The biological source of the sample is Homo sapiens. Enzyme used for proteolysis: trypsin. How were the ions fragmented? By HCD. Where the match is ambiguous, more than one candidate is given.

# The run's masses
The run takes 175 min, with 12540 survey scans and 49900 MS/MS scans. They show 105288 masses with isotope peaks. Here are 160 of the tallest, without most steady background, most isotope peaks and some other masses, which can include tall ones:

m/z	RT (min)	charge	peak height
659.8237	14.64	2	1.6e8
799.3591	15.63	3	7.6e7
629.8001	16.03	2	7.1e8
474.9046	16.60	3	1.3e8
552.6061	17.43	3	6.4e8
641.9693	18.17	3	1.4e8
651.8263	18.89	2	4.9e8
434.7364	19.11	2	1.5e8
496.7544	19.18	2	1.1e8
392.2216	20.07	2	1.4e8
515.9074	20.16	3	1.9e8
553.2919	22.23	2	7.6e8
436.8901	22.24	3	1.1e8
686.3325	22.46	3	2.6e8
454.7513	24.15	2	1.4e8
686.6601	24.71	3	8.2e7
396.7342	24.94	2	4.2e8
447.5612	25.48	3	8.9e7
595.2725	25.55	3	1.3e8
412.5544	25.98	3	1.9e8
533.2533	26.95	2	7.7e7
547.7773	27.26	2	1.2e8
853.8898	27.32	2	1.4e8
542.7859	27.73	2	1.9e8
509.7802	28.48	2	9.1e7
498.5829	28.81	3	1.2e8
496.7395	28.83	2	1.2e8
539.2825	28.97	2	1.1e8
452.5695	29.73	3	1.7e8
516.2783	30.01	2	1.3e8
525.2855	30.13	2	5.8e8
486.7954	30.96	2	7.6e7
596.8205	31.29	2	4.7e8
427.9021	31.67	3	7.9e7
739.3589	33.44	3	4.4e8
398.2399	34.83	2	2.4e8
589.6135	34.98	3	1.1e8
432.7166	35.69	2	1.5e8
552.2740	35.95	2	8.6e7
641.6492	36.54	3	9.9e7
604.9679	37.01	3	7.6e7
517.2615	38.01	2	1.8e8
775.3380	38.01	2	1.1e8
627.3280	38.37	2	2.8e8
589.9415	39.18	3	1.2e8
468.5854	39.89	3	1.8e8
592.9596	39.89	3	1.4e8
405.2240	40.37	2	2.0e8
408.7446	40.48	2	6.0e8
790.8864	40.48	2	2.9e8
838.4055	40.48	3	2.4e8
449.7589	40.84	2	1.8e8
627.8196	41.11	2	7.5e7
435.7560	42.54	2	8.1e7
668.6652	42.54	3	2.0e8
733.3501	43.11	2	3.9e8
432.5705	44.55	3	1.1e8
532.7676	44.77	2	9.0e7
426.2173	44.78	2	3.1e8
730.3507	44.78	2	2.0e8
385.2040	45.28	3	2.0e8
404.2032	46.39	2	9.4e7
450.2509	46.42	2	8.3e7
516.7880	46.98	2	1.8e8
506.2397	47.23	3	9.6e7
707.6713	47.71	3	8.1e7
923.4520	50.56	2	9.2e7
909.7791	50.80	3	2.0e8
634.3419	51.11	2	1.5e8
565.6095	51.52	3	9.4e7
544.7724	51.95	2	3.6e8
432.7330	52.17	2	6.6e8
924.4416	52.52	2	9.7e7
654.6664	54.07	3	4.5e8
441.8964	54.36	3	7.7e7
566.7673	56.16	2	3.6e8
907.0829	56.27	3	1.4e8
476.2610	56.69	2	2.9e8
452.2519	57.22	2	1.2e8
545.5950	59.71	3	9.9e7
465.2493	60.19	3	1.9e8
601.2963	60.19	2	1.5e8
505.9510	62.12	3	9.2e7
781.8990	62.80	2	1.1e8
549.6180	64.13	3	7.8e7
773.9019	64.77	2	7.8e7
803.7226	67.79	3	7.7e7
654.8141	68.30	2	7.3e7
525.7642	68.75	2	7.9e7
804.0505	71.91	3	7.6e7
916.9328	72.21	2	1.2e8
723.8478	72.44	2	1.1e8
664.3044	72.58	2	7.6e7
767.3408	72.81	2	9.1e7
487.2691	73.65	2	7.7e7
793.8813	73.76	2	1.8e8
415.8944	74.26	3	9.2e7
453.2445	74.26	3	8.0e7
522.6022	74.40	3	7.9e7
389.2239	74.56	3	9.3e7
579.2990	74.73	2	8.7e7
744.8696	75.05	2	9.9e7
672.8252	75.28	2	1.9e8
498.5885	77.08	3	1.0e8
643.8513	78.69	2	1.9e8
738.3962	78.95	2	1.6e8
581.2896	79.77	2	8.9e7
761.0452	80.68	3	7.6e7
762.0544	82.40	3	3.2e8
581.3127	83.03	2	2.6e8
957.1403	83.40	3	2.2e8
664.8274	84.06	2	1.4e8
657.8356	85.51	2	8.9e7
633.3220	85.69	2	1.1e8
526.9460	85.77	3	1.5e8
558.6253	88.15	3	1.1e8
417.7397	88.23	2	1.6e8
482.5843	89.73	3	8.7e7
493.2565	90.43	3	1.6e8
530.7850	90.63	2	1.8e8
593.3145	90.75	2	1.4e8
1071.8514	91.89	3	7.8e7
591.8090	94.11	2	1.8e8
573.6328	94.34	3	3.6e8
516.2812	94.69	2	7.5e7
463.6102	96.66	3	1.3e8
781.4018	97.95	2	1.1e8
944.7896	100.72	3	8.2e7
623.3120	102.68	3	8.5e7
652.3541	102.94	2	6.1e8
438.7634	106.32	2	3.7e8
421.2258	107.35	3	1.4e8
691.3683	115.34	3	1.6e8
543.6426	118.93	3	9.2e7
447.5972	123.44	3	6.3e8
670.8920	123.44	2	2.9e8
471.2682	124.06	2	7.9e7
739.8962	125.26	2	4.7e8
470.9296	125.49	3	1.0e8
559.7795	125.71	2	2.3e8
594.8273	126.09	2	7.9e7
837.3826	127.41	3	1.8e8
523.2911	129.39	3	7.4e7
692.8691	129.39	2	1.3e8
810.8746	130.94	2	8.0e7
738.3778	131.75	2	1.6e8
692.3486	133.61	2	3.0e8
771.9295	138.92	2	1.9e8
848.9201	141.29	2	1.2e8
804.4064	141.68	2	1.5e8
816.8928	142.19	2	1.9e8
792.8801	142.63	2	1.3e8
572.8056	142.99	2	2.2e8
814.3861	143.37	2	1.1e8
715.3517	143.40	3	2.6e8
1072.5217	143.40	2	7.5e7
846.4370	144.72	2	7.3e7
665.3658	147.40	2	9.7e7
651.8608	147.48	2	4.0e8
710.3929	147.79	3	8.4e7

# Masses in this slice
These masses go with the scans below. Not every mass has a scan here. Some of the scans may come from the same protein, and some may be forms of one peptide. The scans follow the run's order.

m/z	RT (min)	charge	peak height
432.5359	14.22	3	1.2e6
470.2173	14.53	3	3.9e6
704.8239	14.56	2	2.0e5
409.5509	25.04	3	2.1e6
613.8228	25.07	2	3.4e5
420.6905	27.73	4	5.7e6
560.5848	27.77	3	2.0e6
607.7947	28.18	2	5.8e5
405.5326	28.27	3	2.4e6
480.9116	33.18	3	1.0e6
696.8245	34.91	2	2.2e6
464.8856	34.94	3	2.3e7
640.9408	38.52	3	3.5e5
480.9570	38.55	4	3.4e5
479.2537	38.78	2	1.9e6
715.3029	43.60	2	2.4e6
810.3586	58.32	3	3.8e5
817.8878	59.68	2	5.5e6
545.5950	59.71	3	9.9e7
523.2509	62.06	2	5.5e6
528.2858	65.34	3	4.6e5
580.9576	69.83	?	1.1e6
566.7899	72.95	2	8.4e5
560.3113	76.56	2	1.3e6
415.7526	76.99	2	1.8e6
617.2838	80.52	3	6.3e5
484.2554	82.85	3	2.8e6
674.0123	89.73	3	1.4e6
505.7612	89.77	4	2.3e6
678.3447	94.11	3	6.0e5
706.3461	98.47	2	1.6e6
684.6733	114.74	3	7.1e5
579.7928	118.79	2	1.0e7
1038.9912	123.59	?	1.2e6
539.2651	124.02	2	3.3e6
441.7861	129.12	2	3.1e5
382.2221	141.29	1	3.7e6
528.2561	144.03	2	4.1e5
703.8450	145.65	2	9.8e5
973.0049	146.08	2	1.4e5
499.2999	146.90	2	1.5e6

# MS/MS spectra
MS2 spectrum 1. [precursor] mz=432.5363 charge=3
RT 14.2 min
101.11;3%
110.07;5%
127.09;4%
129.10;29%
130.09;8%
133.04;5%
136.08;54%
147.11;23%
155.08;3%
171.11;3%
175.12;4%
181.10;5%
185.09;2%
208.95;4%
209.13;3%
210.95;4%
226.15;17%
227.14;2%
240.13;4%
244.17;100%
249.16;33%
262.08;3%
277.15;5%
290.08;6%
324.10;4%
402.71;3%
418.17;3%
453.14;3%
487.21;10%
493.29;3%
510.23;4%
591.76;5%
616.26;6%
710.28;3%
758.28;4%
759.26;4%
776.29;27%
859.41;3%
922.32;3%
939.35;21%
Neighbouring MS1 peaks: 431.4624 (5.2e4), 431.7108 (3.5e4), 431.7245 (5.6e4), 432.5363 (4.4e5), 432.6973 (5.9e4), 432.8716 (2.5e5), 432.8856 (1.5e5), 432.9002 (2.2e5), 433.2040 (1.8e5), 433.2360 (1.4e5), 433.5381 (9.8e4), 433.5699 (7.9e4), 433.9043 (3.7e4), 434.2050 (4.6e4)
Sequences that fit: {"LYC(cam)EKENDPK": "99%"}
What each peak is:
imm K 101.11
y1-H2O 129.10
y1-NH3 130.09
imm C(cam) 133.04
imm Y 136.08
y1 147.11
y2-H2O 226.15
y2-NH3 227.14
y2 244.17
a2 249.16
int. C(cam)E-CO 262.08
b2 277.15
int. C(cam)E 290.08
int. YC(cam) 324.10
int. C(cam)EK 418.17
int. YC(cam)E 453.14
int. KEND 487.21
y8^2+ 510.23
y9^2+ 591.76
y7 859.41

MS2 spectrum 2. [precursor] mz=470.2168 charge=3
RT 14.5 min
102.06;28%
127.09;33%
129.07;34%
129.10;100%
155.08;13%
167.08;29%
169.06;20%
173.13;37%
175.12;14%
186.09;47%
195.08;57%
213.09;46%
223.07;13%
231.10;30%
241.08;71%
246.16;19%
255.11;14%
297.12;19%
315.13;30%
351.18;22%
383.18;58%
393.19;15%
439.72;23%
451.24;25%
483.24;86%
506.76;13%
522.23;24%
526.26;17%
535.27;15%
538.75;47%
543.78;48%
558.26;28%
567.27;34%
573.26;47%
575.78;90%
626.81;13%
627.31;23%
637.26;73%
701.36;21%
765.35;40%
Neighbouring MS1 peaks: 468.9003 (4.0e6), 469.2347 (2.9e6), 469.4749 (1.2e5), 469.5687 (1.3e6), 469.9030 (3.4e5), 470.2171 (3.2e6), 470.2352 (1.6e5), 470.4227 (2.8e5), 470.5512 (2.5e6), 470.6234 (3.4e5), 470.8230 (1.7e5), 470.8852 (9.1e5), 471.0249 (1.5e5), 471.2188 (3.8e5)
Sequences that fit: {"EEGQSLKDEM(ox)AR": "99%"}
What each peak is:
a1 102.06
y1 175.12
int. GQ 186.09
a2 231.10
b2-H2O 241.08
y2 246.16
int. EGQ-H2O 297.12
int. EGQ 315.13
y6-CH4SO^2+ 351.18
y6^2+ 383.18
y3 393.19
y7^2+ 439.72
y8-CH4SO^2+ 451.24
y8^2+ 483.24
y4 522.23
y9-NH3^2+ 538.75
y10-CH4SO^2+ 543.78
y10-NH3^2+ 567.27
y5-CH4SO 573.26
y10^2+ 575.78
y5 637.26
y6-CH4SO 701.36
y6 765.35

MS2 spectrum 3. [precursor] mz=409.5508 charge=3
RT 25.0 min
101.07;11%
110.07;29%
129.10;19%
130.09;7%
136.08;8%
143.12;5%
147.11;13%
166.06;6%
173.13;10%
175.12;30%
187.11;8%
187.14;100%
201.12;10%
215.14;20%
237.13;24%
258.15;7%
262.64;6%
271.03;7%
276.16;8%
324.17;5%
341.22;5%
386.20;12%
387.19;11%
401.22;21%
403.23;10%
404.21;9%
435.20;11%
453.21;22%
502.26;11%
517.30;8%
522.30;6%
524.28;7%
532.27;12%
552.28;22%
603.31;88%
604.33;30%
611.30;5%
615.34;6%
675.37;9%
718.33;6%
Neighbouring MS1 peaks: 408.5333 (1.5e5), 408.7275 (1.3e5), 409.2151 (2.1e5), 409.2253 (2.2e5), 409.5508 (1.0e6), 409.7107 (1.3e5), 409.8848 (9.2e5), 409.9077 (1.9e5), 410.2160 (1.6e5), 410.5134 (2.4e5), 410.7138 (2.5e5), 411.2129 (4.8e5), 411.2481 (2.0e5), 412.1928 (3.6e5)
Sequences that fit: {"VHSEVASLQEK": "99%"}
What each peak is:
imm Q 101.07
imm H 110.07
y1-H2O 129.10
y1-NH3 130.09
y1 147.11
b2 237.13
y2-H2O 258.15
y2 276.16
b3 324.17
y3-H2O 386.20
y3-NH3 387.19
y3 404.21
b4-H2O 435.20
b4 453.21
y4 517.30
a5 524.28
b5 552.28
y5 604.33
y6 675.37

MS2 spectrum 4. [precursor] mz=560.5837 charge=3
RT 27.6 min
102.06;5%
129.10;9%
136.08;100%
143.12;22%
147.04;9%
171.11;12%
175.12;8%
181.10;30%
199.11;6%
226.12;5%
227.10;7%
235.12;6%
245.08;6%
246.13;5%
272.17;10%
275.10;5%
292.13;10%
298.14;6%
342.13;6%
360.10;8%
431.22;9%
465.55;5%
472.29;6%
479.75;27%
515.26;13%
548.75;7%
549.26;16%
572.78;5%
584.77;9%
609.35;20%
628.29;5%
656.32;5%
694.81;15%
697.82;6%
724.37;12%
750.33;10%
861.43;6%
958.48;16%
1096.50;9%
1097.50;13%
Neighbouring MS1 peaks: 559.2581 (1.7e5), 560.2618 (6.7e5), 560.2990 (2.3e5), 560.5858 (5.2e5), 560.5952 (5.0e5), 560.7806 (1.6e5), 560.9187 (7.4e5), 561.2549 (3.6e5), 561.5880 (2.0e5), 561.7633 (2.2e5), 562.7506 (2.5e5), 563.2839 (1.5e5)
Sequences that fit: {"YQDEDAPHDHSLPR": "99%"}
What each peak is:
imm E 102.06
imm Y 136.08
y1 175.12
int. PH 235.12
int. DE 245.08
y2 272.17
b2-NH3 275.10
b2 292.13
int. DED 360.10
y7^2+ 431.22
y4 472.29
y8^2+ 479.75
y9^2+ 515.26
y10^2+ 572.78
y5 609.35
y11-H2O^2+ 628.29
y12^2+ 694.81
y6 724.37
y13-NH3^2+ 750.33
y7 861.43
y8 958.48

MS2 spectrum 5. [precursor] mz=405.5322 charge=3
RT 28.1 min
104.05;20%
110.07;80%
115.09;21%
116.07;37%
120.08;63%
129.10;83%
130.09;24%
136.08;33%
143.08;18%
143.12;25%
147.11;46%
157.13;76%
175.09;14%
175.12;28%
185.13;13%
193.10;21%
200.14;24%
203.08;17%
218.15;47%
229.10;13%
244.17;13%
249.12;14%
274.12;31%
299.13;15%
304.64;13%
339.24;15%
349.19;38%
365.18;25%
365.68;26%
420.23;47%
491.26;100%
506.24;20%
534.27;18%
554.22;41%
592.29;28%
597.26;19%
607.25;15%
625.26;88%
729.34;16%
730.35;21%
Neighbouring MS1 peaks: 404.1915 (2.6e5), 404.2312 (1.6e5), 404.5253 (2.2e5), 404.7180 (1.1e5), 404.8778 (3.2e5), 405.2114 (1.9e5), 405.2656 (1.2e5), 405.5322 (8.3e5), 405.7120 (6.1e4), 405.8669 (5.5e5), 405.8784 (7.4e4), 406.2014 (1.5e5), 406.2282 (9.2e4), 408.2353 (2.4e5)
Sequences that fit: {"ATHEDAVAAMAK": "99%"}
What each peak is:
imm M 104.05
imm H 110.07
int. AA-CO 115.09
y1-H2O 129.10
y1-NH3 130.09
int. AA 143.08
y1 147.11
int. AM-CO 175.09
y2-H2O 200.14
int. AM 203.08
y2 218.15
int. AAM 274.12
y3 349.19
y4 420.23
y5 491.26
b5 554.22
a6 597.26
b6-H2O 607.25
b6 625.26

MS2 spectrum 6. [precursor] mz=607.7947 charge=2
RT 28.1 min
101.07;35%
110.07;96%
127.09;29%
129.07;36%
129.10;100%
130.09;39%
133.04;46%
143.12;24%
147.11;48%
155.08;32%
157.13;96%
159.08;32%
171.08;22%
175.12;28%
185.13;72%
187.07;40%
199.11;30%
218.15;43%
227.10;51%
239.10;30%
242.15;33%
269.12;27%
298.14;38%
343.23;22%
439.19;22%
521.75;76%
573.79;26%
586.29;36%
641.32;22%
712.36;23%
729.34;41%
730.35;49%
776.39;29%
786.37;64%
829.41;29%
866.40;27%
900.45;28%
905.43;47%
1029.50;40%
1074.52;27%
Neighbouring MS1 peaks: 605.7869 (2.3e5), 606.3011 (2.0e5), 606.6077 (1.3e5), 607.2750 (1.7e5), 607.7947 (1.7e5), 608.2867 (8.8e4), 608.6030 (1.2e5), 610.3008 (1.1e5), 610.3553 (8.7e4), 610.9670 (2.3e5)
Sequences that fit: {"ATHEDAVAAMAK": "99%"}
What each peak is:
imm H 110.07
y1-H2O 129.10
y1-NH3 130.09
y1 147.11
b2-H2O 155.08
y2 218.15
int. AVA 242.15
b4 439.19
y10^2+ 521.75
y8 776.39
b9 866.40
y9 905.43

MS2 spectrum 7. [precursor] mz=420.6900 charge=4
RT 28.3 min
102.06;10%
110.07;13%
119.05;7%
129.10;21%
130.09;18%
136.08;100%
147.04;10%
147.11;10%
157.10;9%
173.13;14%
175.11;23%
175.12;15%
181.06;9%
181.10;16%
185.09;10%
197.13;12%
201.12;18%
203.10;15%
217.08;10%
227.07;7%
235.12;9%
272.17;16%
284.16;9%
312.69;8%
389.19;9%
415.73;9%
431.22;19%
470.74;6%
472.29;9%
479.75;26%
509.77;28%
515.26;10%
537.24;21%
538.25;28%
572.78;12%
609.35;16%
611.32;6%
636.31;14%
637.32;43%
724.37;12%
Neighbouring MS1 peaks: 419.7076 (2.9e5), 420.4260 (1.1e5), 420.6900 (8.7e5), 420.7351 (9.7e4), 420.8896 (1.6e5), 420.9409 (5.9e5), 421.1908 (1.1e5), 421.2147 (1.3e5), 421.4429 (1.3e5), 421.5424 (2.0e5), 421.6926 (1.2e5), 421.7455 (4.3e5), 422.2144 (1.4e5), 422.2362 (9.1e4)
The same neutral mass as scan 4, at another charge. Recurring here: scan 4's y2, y4, y5, y6, y7^2+, y8^2+, y9^2+ and y10^2+.
Sequences that fit: {"YQDEDAPHDHSLPR": "99%"}
What each peak is:
imm E 102.06
imm H 110.07
imm Y 136.08
y1 175.12
y2 272.17
y7^2+ 431.22
y8-H2O^2+ 470.74
y4 472.29
y8^2+ 479.75
y9^2+ 515.26
y10^2+ 572.78
y5 609.35
y6 724.37

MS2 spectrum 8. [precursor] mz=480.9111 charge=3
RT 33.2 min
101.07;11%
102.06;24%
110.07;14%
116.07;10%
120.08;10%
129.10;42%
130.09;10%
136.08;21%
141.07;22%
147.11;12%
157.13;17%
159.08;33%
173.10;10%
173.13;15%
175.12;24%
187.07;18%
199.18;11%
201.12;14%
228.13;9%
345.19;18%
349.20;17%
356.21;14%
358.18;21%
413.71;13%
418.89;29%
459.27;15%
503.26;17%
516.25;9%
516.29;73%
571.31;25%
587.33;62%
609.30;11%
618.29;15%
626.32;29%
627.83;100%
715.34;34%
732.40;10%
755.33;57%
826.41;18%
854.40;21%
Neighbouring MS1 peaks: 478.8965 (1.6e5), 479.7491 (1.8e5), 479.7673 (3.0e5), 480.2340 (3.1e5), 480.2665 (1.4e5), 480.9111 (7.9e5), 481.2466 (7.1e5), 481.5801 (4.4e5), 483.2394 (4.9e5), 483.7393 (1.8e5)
Sequences that fit: {"GERPEEGVAGGLNR": "90%"}
What each peak is:
imm E 102.06
a2 159.08
y1 175.12
b2 187.07
int. LN 228.13
y12^3+ 418.89
y4 459.27
y5 516.29
y6 587.33
y12^2+ 627.83
b7 755.33
b8 854.40

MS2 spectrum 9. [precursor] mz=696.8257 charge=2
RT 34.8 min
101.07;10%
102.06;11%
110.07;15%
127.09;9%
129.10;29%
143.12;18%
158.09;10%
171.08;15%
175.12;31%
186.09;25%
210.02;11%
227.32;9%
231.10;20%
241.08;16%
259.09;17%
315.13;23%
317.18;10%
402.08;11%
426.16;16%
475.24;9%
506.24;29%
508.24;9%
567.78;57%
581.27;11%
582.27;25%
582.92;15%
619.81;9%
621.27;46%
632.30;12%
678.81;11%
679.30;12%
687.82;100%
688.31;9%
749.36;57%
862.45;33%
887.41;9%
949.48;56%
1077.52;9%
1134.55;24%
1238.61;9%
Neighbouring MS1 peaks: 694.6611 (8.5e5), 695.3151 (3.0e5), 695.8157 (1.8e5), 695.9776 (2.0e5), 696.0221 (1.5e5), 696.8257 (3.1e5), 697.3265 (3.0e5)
Against scan 2, this peptide measures about 15.99 Da lighter. The peaks in common include that scan's y1. Moved by the same mass, divided by the ion's charge: that scan's y4 to 506.24, y5 to 621.27, y6 to 749.36, y8^2+ to 475.24, y10^2+ to 567.78.
Sequences that fit: {"EEGQSLKDEMAR": "99%"}
What each peak is:
imm Q 101.07
a1 102.06
y1-NH3 158.09
y1 175.12
int. GQ 186.09
a2 231.10
b2-H2O 241.08
b2 259.09
int. EGQ 315.13
b4-H2O 426.16
y8^2+ 475.24
y4 506.24
y10^2+ 567.78
y5 621.27
y11^2+ 632.30
precursor-H2O^2+ 687.82
precursor-NH3^2+ 688.31
y6 749.36
y7 862.45
b8 887.41
y8 949.48
y9 1077.52
y10 1134.55

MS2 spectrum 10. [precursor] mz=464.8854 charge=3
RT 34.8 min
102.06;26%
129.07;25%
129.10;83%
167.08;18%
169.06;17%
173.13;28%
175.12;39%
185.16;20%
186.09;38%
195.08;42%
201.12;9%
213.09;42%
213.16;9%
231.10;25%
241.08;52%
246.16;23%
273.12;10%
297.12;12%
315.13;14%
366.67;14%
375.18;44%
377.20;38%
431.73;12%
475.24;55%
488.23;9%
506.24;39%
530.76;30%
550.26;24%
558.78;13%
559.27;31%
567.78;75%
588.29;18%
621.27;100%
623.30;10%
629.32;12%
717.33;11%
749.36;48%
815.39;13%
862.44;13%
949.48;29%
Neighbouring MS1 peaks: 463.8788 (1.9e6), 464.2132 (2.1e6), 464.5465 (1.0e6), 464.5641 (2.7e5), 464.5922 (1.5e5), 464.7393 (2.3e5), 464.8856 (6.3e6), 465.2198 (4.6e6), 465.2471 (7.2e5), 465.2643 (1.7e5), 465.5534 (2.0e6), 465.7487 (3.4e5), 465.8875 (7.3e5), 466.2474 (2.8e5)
The same neutral mass as scan 9, in a different charge state and at about the same time. Recurring here: that scan's y1, y4, y5, y6, y7, y8, y8^2+ and y10^2+.
Sequences that fit: {"EEGQSLKDEMAR": "99%"}
What each peak is:
a1 102.06
int. SL-CO 173.13
y1 175.12
int. GQ 186.09
int. SL 201.12
a2 231.10
b2-H2O 241.08
y2 246.16
int. GQS 273.12
int. EGQ-H2O 297.12
int. EGQ 315.13
y6-NH3^2+ 366.67
y6^2+ 375.18
y3 377.20
y7^2+ 431.73
y8^2+ 475.24
y4-H2O 488.23
y4 506.24
y9-NH3^2+ 530.76
y10-H2O^2+ 558.78
y10-NH3^2+ 559.27
y10^2+ 567.78
y5 621.27
y11-H2O^2+ 623.30
y6 749.36
y7 862.44
y8 949.48

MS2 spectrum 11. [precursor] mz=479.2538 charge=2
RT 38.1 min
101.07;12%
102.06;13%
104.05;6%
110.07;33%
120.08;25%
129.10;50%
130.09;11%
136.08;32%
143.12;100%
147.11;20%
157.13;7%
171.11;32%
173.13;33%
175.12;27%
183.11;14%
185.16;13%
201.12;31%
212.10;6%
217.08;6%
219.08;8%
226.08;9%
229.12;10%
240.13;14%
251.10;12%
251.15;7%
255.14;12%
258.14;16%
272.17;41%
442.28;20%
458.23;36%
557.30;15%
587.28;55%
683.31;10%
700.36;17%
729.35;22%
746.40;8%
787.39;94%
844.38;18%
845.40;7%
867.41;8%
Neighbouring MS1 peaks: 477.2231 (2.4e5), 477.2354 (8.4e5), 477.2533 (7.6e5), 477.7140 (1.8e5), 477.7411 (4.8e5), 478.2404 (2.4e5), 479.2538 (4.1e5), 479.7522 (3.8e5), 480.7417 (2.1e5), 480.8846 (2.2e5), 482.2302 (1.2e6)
Sequences that fit: {"AVSLEGEPR": "99%"}
What each peak is:
imm E 102.06
a2 143.12
b2 171.11
int. SL-CO 173.13
y1 175.12
int. SL-H2O 183.11
int. SL 201.12
b3-H2O 240.13
y2-NH3 255.14
b3 258.14
y2 272.17
y4 458.23
y5 587.28
y6 700.36
y7 787.39

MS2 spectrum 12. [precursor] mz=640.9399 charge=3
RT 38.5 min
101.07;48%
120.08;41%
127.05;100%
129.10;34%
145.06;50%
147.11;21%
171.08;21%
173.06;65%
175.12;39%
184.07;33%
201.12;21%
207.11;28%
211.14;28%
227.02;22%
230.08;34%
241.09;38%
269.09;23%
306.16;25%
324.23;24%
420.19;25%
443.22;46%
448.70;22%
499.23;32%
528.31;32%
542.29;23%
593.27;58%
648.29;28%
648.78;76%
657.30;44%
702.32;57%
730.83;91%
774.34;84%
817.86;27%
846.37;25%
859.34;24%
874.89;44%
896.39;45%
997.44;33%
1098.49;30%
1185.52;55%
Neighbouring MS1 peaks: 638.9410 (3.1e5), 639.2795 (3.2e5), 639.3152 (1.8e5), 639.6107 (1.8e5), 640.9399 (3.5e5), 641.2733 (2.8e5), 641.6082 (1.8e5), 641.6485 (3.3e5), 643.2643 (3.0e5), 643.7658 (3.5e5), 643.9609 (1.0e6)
Sequences that fit: {"GDGGSSFQSTTGHC(cam)VHMR": "99%"}
What each peak is:
imm Q 101.07
imm F 120.08
a2 145.06
b2 173.06
y1 175.12
b3 230.08
b4-H2O 269.09
y2 306.16
y6^2+ 420.19
y3 443.22
y7^2+ 448.70
y8^2+ 499.23
y4 542.29
y10^2+ 593.27
y11-H2O^2+ 648.29
y11-NH3^2+ 648.78
y11^2+ 657.30
y5 702.32
y12^2+ 730.83
y13^2+ 774.34
y14^2+ 817.86
y15^2+ 846.37
y16^2+ 874.89
y7 896.39
y8 997.44
y9 1098.49
y10 1185.52

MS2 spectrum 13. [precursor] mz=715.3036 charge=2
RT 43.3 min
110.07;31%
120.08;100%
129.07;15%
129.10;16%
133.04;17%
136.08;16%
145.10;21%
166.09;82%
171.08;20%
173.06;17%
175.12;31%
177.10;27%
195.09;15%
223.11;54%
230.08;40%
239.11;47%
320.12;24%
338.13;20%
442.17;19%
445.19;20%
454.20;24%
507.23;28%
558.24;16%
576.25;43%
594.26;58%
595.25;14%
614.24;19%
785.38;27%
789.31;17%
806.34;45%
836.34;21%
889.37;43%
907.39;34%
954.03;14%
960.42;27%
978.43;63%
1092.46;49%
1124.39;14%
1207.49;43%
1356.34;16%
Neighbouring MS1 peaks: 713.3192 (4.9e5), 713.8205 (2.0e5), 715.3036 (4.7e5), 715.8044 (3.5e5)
Sequences that fit: {"HTGPNSPDTANDGF": "99%"}
What each peak is:
imm H 110.07
imm F 120.08
y1 166.09
int. DG 173.06
y2 223.11
int. ND 230.08
b2 239.11
y3-H2O 320.12
y3 338.13
b9-H2O^2+ 445.19
b9^2+ 454.20
b5 507.23
b6-H2O 576.25
b6 594.26
int. PDTAND 614.24
b8-NH3 789.31
b8 806.34
y8 836.34
b9-H2O 889.37
b9 907.39
b10-H2O 960.42
b10 978.43
b11 1092.46
b12 1207.49

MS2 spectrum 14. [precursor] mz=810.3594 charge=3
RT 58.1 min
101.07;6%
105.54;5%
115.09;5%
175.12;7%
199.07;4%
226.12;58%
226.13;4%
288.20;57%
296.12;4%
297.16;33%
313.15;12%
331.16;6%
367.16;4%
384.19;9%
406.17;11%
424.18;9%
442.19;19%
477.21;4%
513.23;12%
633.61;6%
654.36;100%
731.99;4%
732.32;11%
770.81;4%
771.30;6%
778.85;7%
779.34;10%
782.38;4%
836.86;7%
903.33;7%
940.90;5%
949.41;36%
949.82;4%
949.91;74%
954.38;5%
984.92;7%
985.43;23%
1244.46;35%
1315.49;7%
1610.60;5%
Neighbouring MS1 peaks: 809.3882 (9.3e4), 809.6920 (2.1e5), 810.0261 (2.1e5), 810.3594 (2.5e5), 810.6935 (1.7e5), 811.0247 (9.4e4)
Sequences that fit: no confident match

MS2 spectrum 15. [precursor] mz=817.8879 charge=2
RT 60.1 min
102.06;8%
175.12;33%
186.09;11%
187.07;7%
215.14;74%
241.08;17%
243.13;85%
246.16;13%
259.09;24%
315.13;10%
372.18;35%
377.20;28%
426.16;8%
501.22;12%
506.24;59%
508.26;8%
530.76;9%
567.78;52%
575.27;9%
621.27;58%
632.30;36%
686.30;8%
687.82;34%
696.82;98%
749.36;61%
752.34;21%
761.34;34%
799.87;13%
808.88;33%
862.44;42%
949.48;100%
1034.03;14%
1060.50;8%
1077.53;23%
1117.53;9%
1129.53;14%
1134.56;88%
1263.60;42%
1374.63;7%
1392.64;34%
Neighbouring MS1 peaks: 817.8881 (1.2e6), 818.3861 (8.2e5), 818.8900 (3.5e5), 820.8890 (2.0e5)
Against scan 9, the neutral mass is about 242.12 Da heavier. The peaks in common include that scan's y5, y6, y7, y8, y9, y10, y10^2+ and y11^2+. Shifted by that mass: scan 9's b2 to 501.22 (b4 here), b8 to 1129.53 (b10 here).
Sequences that fit: {"LEEEGQSLKDEMAR": "99%"}
What each peak is:
imm E 102.06
y1 175.12
int. GQ 186.09
int. EG 187.07
a2 215.14
int. EE-H2O 241.08
b2 243.13
y2 246.16
int. EE 259.09
int. EGQ 315.13
b3 372.18
y3 377.20
b4 501.22
y4 506.24
y9-NH3^2+ 530.76
y10^2+ 567.78
y5 621.27
y11^2+ 632.30
b6 686.30
y12-H2O^2+ 687.82
y12^2+ 696.82
y6 749.36
y13-H2O^2+ 752.34
y13^2+ 761.34
precursor-H2O^2+ 808.88
y7 862.44
y8 949.48
y9-NH3 1060.50
y9 1077.53
y10-NH3 1117.53
b10 1129.53
y10 1134.56
y11 1263.60
y12-H2O 1374.63
y12 1392.64

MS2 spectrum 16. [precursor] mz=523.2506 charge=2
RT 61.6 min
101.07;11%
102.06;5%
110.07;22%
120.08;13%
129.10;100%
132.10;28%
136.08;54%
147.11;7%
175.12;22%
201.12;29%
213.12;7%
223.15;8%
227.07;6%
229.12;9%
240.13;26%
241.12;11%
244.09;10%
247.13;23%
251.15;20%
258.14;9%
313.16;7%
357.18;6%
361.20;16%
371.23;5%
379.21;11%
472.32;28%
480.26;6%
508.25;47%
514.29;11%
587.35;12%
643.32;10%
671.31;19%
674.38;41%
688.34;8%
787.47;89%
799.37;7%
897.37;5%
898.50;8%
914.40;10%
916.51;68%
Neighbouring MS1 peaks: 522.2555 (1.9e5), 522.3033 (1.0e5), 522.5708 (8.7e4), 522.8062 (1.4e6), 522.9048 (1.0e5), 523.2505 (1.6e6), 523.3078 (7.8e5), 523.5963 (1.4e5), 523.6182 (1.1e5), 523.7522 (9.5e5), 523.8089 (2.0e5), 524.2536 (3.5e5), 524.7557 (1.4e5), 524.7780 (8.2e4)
Sequences that fit: {"HLQEYQDL": "99%"}
What each peak is:
imm Q 101.07
imm E 102.06
imm H 110.07
y1 132.10
imm Y 136.08
a2 223.15
y2-H2O 229.12
y2 247.13
b2 251.15
y3-H2O 357.18
b3-H2O 361.20
b3 379.21
a4 480.26
b4 508.25
a5 643.32
b5 671.31
b6 799.37
b7-NH3 897.37
b7 914.40

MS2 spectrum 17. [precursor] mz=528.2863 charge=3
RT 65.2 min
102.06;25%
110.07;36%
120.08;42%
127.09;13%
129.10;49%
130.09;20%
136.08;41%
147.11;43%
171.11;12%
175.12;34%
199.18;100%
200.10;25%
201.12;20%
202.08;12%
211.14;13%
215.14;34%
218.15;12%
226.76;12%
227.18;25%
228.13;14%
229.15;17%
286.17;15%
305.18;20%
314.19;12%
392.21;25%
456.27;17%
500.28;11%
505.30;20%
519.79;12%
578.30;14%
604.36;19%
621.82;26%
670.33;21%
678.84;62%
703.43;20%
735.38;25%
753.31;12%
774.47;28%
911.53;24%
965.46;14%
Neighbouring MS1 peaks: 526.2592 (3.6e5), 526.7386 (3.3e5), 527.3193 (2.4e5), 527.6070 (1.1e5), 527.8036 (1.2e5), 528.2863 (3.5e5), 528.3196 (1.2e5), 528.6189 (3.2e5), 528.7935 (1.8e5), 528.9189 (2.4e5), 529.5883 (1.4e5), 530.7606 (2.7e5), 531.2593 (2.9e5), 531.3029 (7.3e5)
Sequences that fit: {"ILNSDEHAVVISSAK": "99%"}
What each peak is:
imm E 102.06
imm H 110.07
y1-H2O 129.10
y1-NH3 130.09
y1 147.11
int. AV 171.11
a2 199.18
y2-NH3 201.12
int. NS 202.08
y2 218.15
b2 227.18
int. LN 228.13
y3 305.18
y4 392.21
y9^2+ 456.27
y5 505.30
y11^2+ 578.30
y6 604.36
y12^2+ 621.82
y13-NH3^2+ 670.33
y13^2+ 678.84
y7 703.43
y14^2+ 735.38
y8 774.47
y9 911.53

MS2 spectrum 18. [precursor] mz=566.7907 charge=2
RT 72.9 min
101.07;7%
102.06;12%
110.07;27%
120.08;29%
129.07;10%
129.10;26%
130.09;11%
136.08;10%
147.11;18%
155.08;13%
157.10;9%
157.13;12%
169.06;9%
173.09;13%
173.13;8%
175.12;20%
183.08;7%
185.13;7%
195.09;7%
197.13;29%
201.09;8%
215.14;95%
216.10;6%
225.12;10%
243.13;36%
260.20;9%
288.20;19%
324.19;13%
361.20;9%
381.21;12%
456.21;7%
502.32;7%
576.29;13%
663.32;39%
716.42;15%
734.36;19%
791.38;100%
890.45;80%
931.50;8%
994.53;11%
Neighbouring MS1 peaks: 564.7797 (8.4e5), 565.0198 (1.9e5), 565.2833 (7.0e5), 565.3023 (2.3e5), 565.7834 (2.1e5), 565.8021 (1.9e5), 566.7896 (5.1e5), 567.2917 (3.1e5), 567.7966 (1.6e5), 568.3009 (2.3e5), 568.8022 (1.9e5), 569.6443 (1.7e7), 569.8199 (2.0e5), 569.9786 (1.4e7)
Sequences that fit: {"EIVGASTNWR": "99%"}
What each peak is:
int. GA-CO 101.07
a1 102.06
int. GA 129.07
int. VG-CO 129.10
int. VG 157.10
y1 175.12
a2 215.14
int. TN 216.10
b2-H2O 225.12
b2 243.13
b3-H2O 324.19
y2 361.20
b4-H2O 381.21
y4 576.29
y5 663.32
y6 734.36
y7 791.38
y8 890.45

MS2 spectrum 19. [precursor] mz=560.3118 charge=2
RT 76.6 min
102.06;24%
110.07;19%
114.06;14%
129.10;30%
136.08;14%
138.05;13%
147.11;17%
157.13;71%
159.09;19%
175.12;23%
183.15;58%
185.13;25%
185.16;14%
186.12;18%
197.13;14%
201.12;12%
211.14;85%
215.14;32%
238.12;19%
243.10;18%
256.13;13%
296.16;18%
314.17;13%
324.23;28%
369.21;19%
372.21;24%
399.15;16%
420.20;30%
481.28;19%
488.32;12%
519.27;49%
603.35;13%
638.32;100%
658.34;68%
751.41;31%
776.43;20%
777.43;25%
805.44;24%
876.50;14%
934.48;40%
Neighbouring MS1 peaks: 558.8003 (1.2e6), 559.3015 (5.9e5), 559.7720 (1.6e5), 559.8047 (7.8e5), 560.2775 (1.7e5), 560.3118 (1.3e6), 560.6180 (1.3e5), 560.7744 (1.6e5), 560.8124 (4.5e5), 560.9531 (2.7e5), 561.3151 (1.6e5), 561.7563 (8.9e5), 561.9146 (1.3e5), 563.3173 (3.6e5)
Sequences that fit: {"ASPLLPANHVT": "85%", "another sequence or form": "15%"}
What each peak is:
y1-H2O 102.06
imm H 110.07
y2-H2O 201.12
b3-H2O 238.12
b3 256.13
int. PLL 324.23
b4 369.21
int. PANH 420.20
y9^2+ 481.28
int. PANHV 519.27
y6 638.32
y7 751.41

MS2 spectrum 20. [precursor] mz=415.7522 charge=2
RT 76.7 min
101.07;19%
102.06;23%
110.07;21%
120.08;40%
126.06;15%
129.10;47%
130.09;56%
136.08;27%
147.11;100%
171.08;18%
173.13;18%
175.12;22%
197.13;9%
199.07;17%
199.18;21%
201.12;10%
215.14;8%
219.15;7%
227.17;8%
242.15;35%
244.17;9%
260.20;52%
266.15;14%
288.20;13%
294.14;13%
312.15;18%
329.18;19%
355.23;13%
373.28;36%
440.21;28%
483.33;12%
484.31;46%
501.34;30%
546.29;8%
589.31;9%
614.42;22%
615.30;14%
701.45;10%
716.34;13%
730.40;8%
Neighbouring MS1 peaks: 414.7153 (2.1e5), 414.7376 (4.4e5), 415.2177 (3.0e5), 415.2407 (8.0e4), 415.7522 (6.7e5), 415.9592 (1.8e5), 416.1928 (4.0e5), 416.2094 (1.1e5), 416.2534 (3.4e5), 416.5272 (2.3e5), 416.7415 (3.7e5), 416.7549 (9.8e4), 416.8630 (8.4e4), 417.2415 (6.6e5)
Sequences that fit: {"ESLQLIK": "99%"}
What each peak is:
imm Q 101.07
a1 102.06
y1-H2O 129.10
y1-NH3 130.09
y1 147.11
int. SL-CO 173.13
b2-H2O 199.07
int. LI-CO 199.18
int. SL 201.12
int. LI 227.17
int. LQ 242.15
y2 260.20
b3-H2O 312.15
int. SLQ 329.18
int. LQL 355.23
y3 373.28
b4-H2O 440.21
y4-H2O 483.33
y4-NH3 484.31
y4 501.34
y5 614.42
y6 701.45

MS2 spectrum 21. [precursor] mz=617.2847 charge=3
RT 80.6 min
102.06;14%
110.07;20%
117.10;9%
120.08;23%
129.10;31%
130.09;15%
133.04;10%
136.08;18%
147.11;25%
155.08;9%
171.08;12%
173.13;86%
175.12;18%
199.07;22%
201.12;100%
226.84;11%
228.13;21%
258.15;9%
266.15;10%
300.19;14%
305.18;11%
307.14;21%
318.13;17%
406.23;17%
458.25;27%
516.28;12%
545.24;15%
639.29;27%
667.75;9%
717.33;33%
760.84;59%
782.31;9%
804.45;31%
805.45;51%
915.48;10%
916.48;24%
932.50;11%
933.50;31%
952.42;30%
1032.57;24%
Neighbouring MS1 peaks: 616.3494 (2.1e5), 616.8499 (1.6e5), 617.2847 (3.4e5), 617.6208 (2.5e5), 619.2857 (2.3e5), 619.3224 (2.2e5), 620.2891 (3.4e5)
Sequences that fit: {"ESLSGVTSHGLSC(cam)EVC(cam)K": "99%"}
What each peak is:
a1 102.06
imm H 110.07
y1-H2O 129.10
y1-NH3 130.09
imm C(cam) 133.04
y1 147.11
b2-H2O 199.07
int. LSG 258.15
y2 307.14
y9^2+ 545.24
y11^2+ 639.29
y13^2+ 717.33
y14^2+ 760.84
y6 782.31
y8 952.42
Another precursor seems to contribute: SLVQGELVTASK, 2+, precursor 616.35. Ions: b2 201.12, b3 300.19, y3 305.18, y4 406.23, y8 804.45, y9 932.50

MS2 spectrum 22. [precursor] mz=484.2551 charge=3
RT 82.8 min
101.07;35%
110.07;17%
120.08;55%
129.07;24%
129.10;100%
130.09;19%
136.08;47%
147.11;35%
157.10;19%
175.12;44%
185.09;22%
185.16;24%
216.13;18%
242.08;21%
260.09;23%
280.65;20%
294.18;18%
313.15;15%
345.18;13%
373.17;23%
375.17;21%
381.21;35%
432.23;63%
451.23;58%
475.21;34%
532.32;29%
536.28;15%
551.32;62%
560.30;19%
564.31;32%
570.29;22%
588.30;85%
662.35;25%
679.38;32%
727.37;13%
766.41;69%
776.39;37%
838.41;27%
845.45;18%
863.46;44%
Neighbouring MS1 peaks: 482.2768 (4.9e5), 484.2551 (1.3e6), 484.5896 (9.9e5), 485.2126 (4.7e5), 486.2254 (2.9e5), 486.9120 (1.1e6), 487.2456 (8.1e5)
Sequences that fit: {"SKDSGLPSQGLSFK": "99%"}
What each peak is:
imm Q 101.07
imm F 120.08
y1-H2O 129.10
y1-NH3 130.09
y1 147.11
int. PS-CO 157.10
int. PS 185.09
b2 216.13
int. DSG-H2O 242.08
int. DSG 260.09
y2 294.18
b3-H2O 313.15
int. DSGL 373.17
y3 381.21
y8^2+ 432.23
b5 475.21
y5 551.32
a6 560.30
b6-H2O 570.29
b6 588.30
y6-NH3 662.35
y6 679.38
y7 766.41
y8-H2O 845.45
y8 863.46

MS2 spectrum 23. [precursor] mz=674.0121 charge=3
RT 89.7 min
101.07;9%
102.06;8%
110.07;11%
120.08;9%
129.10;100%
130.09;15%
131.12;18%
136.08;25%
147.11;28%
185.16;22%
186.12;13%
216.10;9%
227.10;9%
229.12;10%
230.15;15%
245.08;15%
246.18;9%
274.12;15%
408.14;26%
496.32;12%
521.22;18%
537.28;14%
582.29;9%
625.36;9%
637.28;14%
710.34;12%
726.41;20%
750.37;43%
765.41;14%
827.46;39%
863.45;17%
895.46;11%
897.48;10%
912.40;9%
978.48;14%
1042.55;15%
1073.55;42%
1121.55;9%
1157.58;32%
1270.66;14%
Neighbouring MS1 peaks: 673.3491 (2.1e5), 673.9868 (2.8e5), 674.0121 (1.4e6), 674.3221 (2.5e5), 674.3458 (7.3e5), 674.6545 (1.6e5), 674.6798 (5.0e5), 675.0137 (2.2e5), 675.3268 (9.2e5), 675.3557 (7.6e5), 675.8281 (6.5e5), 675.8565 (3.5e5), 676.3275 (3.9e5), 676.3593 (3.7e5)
Sequences that fit: {"TKDEYLIN(deam)SQTTEHIVK": "99%"}
What each peak is:
imm Q 101.07
imm E 102.06
imm H 110.07
y1-H2O 129.10
y1-NH3 130.09
imm Y 136.08
y1 147.11
int. SQ 216.10
int. IN(deam) 229.12
b2 230.15
int. DE 245.08
y2 246.18
int. DEY 408.14
y4 496.32
int. DEYL 521.22
y5 625.36
b5 637.28
y6 726.41
b6 750.37
y7 827.46
b7 863.45
b8 978.48
y9 1042.55
y10 1157.58
y11 1270.66

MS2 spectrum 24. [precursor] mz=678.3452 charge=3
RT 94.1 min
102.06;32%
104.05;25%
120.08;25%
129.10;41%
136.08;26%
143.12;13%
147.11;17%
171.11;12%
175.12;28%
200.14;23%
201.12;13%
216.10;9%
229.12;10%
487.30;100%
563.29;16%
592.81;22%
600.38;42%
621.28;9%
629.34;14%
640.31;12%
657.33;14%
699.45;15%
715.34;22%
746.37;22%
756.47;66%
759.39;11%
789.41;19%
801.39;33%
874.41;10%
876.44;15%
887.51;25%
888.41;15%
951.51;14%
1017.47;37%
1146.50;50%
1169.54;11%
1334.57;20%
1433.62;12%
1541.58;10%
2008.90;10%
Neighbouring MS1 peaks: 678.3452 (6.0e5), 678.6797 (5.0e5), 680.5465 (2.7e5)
Sequences that fit: {"RVMLEGDSEEMGVIPSKR": "99%"}
What each peak is:
imm E 102.06
imm M 104.05
b2-NH3^2+ 120.08
y1 175.12
y4 487.30
y5 600.38
b5 629.34
y6 699.45
y7 756.47
b7 801.39
y8 887.51
b8 888.41
b9 1017.47
b10 1146.50
b12 1334.57
b13 1433.62

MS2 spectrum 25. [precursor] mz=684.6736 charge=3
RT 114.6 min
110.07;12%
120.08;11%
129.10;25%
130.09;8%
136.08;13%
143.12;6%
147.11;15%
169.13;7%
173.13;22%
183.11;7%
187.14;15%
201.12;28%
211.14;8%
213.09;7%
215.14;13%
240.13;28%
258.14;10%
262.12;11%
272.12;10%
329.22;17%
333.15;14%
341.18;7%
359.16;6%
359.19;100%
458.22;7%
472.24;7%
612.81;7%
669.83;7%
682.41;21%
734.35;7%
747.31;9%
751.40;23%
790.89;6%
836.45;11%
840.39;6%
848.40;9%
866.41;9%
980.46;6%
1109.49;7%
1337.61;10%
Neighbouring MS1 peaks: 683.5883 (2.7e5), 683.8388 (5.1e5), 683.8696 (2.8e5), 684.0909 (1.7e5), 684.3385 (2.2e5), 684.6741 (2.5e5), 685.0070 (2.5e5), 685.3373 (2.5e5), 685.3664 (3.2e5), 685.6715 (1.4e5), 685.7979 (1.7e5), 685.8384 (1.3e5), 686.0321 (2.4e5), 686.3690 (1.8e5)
Sequences that fit: {"LSGVDLENGTC(cam)SHPLIPDK": "99%"}
What each peak is:
imm H 110.07
y1-H2O 129.10
y1-NH3 130.09
y1 147.11
a2 173.13
b2-H2O 183.11
b2 201.12
int. PL 211.14
int. PD 213.09
b3-H2O 240.13
b3 258.14
int. GVD 272.12
y3-H2O 341.18
int. SGVD 359.16
y3 359.19
b5 472.24
y11^2+ 612.81
y12^2+ 669.83
y6 682.41
y13^2+ 734.35
y15^2+ 848.40

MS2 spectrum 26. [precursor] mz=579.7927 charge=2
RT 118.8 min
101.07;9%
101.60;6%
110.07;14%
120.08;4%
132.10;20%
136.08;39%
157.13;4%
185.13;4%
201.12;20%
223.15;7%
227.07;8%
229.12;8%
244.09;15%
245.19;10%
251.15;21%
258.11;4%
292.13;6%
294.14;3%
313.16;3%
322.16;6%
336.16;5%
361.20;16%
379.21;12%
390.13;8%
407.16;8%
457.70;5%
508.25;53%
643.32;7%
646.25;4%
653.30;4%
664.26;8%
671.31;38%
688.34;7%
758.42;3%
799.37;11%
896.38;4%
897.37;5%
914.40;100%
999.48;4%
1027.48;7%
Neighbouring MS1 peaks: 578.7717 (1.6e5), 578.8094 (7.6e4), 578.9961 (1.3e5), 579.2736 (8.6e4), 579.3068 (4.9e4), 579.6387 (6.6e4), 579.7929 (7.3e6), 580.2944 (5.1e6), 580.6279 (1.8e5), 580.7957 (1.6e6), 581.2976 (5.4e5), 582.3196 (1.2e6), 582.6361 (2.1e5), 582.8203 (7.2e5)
Relative to scan 16, the neutral mass is about 113.08 Da heavier. Shared peaks include scan 16's b2, b3, b4, b5, b6, b7 and y1.
Sequences that fit: {"HLQEYQDLL": "99%"}
What each peak is:
imm Q 101.07
imm H 110.07
y1 132.10
imm Y 136.08
int. DL-CO 201.12
a2 223.15
int. DL 229.12
int. QD 244.09
y2 245.19
b2 251.15
int. QE 258.11
int. YQ 292.13
b5^2+ 336.16
b3-H2O 361.20
b3 379.21
int. YQD 407.16
b7^2+ 457.70
b4 508.25
a5 643.32
b5-H2O 653.30
b5 671.31
b6 799.37
b7-H2O 896.38
b7-NH3 897.37
b7 914.40
a8 999.48
b8 1027.48

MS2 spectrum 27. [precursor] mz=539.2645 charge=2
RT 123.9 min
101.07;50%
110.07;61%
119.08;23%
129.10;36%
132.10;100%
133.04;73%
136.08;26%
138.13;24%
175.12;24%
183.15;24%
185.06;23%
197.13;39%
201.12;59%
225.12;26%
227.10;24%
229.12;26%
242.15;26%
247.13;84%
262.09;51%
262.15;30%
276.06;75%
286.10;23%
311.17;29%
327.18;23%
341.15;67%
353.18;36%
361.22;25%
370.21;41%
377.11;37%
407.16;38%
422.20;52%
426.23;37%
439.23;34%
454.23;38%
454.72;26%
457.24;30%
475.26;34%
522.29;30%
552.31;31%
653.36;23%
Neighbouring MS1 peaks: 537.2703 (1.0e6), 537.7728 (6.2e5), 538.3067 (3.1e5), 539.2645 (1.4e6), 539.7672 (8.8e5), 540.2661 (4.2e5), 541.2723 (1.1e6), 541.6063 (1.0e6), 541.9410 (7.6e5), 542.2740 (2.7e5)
Sequences that fit: {"QLQSLTC(cam)DL": "99%"}
What each peak is:
a1 101.07
y1 132.10
imm C(cam) 133.04
b2-NH3 225.12
y2-H2O 229.12
b2 242.15
y2 247.13
b3-NH3 353.18
b3 370.21
int. TC(cam)D 377.11
y3 407.16
b4-H2O 439.23
b4 457.24
b5-H2O 552.31
b6-H2O 653.36

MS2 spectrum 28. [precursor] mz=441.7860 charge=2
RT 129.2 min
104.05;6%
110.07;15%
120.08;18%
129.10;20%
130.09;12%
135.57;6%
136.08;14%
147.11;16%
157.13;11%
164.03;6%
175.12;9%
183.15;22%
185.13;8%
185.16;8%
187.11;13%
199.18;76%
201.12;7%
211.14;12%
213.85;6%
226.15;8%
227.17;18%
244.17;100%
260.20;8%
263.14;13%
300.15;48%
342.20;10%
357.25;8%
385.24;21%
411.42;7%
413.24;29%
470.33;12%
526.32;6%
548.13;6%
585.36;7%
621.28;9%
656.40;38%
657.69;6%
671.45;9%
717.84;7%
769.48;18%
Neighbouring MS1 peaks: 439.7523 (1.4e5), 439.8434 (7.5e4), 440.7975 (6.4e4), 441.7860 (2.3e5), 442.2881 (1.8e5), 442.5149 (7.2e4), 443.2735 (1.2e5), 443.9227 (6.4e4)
Sequences that fit: {"ILADLIPK": "99%"}
What each peak is:
y1-H2O 129.10
y1-NH3 130.09
y1 147.11
int. LA-CO 157.13
int. IP-CO 183.15
int. LA 185.13
a2 199.18
int. IP 211.14
y2-H2O 226.15
b2 227.17
y2 244.17
int. LAD 300.15
int. DLI 342.20
y3 357.25
y7^2+ 385.24
b4 413.24
y4 470.33
b5 526.32
y5 585.36
y6 656.40
y7 769.48

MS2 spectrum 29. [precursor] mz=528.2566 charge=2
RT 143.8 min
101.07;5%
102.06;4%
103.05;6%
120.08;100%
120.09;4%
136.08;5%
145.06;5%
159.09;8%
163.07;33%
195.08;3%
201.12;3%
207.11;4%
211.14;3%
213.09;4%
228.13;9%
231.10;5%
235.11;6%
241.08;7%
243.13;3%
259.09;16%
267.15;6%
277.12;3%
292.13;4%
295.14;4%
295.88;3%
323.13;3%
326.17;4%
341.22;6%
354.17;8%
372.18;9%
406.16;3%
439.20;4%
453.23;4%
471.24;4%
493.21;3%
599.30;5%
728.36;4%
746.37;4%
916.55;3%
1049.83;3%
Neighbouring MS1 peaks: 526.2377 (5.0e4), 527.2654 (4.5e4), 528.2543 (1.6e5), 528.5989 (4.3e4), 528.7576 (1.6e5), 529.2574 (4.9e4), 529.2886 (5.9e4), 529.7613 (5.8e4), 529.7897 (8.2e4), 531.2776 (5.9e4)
Sequences that fit: {"EEIVQFFSG": "99%"}
What each peak is:
imm Q 101.07
a1 102.06
imm F 120.08
y2-H2O 145.06
y2 163.07
int. FS-CO 207.11
int. VQ 228.13
a2 231.10
int. FS 235.11
b2-H2O 241.08
int. EI 243.13
b2 259.09
int. FF-CO 267.15
y3-H2O 292.13
int. FF 295.14
int. IVQ 341.22
b3-H2O 354.17
b3 372.18
y4-H2O 439.20
b4-H2O 453.23
b4 471.24
b5 599.30
b6-H2O 728.36
b6 746.37

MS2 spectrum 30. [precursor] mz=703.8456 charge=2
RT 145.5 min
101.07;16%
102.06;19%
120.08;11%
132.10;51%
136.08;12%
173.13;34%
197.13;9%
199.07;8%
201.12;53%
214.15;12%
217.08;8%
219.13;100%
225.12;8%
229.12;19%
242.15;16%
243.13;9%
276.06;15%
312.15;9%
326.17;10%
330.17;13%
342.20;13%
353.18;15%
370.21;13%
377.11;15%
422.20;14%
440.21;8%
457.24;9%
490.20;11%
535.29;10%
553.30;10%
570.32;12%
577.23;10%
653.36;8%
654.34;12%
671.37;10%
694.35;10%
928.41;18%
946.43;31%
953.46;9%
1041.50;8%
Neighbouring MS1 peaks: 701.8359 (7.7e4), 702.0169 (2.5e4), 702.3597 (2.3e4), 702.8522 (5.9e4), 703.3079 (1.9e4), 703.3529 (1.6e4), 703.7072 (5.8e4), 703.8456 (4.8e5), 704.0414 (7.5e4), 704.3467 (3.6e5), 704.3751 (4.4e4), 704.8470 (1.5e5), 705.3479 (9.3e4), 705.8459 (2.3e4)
Relative to scan 27, this peptide measures about 329.16 Da heavier. The peaks in common include scan 27's b2, b3, b4 and y1.
Sequences that fit: {"QLQSLTC(cam)DLESL": "99%"}
What each peak is:
a1 101.07
imm E 102.06
y1 132.10
int. ES-H2O 199.07
y2-H2O 201.12
a2 214.15
int. ES 217.08
y2 219.13
b2-NH3 225.12
int. DL 229.12
b2 242.15
int. LE 243.13
int. C(cam)D 276.06
y3-H2O 330.17
b3-NH3 353.18
b3 370.21
int. TC(cam)D 377.11
b4-NH3 440.21
b4 457.24
int. LTC(cam)D 490.20
b5-NH3 553.30
b5 570.32
b6-H2O 653.36
b6-NH3 654.34
b6 671.37
b8-H2O 928.41
b8 946.43
b9-H2O 1041.50

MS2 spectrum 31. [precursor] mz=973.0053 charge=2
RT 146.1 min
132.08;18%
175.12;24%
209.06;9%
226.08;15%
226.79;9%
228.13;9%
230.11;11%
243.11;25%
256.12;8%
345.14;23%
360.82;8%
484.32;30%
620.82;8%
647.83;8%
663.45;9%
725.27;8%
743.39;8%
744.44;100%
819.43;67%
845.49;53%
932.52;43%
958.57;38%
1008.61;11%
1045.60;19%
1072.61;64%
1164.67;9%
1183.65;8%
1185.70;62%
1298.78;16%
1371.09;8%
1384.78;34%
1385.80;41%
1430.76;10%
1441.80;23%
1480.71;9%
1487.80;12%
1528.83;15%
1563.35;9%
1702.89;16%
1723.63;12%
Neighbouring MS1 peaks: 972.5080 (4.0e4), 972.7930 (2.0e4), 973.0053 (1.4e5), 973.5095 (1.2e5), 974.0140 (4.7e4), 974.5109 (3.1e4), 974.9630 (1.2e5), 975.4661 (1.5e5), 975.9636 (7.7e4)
Sequences that fit: {"NQDDSSLLNLTPYPLVR": "99%"}
What each peak is:
y1 175.12
b2-NH3 226.08
int. LN 228.13
b2 243.11
y4 484.32
y6 744.44
y7 845.49
y8 958.57
y9 1072.61
y10 1185.70
y11 1298.78
y15 1702.89

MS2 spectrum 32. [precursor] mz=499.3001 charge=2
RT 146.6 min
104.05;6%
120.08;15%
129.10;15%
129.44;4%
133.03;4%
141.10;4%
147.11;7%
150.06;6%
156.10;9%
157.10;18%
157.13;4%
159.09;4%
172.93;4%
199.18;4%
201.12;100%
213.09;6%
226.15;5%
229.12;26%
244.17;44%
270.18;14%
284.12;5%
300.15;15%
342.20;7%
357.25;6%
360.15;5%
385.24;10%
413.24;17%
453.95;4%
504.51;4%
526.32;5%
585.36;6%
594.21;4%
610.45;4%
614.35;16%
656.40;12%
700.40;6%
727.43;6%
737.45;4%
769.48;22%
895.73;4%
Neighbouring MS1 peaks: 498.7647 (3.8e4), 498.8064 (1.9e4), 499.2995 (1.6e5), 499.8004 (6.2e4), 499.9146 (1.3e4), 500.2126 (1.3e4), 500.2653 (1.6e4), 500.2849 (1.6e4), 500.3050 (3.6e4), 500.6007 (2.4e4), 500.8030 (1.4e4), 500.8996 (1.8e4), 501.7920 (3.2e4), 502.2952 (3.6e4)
Relative to scan 28, the neutral mass is about 115.03 Da heavier. Shared peaks include scan 28's y1, y2, y3, y5, y6, y7 and y7^2+. Moved by the same mass: scan 28's b2 to 342.20 (b3 here).
Sequences that fit: {"DILADLIPK": "99%"}
What each peak is:
y1-H2O 129.10
y1 147.11
a2 201.12
y2-H2O 226.15
b2 229.12
y2 244.17
int. LAD 300.15
b3 342.20
y3 357.25
y7^2+ 385.24
b4 413.24
y5 585.36
y6 656.40
y7 769.48

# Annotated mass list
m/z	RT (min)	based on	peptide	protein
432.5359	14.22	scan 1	LYC(cam)EKENDPK	IARS2
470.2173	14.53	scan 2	EEGQSLKDEM(ox)AR	GFAP
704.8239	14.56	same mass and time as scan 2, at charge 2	EEGQSLKDEM(ox)AR	GFAP
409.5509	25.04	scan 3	VHSEVASLQEK	ACOT9
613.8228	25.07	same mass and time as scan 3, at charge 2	VHSEVASLQEK	ACOT9
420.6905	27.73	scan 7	YQDEDAPHDHSLPR	DLG2
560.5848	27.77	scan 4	YQDEDAPHDHSLPR	DLG2
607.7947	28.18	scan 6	ATHEDAVAAMAK	HNRNPH2
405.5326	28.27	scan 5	ATHEDAVAAMAK	HNRNPH2
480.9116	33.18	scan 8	GERPEEGVAGGLNR	TCF25
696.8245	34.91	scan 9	EEGQSLKDEMAR	GFAP
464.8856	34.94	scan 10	EEGQSLKDEMAR	GFAP
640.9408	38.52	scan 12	GDGGSSFQSTTGHC(cam)VHMR	HNRNPH2
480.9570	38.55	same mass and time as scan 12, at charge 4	GDGGSSFQSTTGHC(cam)VHMR	HNRNPH2
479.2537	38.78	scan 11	AVSLEGEPR	DLG2
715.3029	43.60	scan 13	HTGPNSPDTANDGF	HNRNPH2 (or a close relative)
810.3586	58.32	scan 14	not assigned	-
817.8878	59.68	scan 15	LEEEGQSLKDEMAR	GFAP
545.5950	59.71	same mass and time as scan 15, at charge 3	LEEEGQSLKDEMAR	GFAP
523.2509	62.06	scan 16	HLQEYQDL	GFAP
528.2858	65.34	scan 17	ILNSDEHAVVISSAK	DGKH
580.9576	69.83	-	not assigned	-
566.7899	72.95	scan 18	EIVGASTNWR	ACOT9
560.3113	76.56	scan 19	ASPLLPANHVT	IARS2
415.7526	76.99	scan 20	ESLQLIK	FYN
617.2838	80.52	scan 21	ESLSGVTSHGLSC(cam)EVC(cam)K	DGKH
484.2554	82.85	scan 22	SKDSGLPSQGLSFK	DLG2
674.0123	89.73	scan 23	TKDEYLIN(deam)SQTTEHIVK	IARS2
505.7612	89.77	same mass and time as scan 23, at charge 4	TKDEYLIN(deam)SQTTEHIVK	IARS2
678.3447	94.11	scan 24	RVMLEGDSEEMGVIPSKR	DLG2
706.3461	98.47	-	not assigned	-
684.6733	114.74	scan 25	LSGVDLENGTC(cam)SHPLIPDK	IARS2
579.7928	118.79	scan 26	HLQEYQDLL	GFAP
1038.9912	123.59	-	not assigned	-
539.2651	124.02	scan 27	QLQSLTC(cam)DL	GFAP
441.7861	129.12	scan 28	ILADLIPK	CS
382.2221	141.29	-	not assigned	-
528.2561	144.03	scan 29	EEIVQFFSG	HNRNPH2 (or a close relative)
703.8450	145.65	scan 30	QLQSLTC(cam)DLESL	GFAP
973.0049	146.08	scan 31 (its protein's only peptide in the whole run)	NQDDSSLLNLTPYPLVR	RGS7BP (rests on one peptide)
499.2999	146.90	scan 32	DILADLIPK	CS

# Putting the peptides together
- Scans 1, 19, 23 and 25: 4 peptides of Isoleucine--tRNA ligase, mitochondrial (IARS2, Q9NSE4). These scans cover residues 354-383, 539-555 and 806-815 of its 1012 residues.
- Scans 2, 9, 10, 15, 16, 26, 27 and 30: 6 peptides of Glial fibrillary acidic protein (GFAP, P14136). These scans cover residues 288-299 and 331-353 of its 432 residues.
- Scans 3 and 18: 2 peptides of Acyl-coenzyme A thioesterase 9, mitochondrial (ACOT9, Q9Y305). These scans cover residues 46-55 and 373-383 of its 439 residues.
- Scans 4, 7, 11, 22 and 24: 4 peptides of Disks large homolog 2 (DLG2, Q15700). These scans cover residues 18-31, 412-420, 550-563 and 583-600 of its 870 residues.
- Scans 5, 6, 12, 13 and 29: 4 peptides of Heterogeneous nuclear ribonucleoprotein H2 (HNRNPH2, P55795). These scans cover residues 99-112, 125-133, 277-294 and 336-347 of its 449 residues. 2 of the peptides could also come from a close relative.
- Scans 17 and 21: 2 peptides of Diacylglycerol kinase eta (DGKH, Q86XP1). These scans cover residues 194-210 and 499-513 of its 1220 residues.
- Scans 28 and 32: 2 peptides of Citrate synthase, mitochondrial (CS, O75390). These scans cover residues 35-43 of its 466 residues.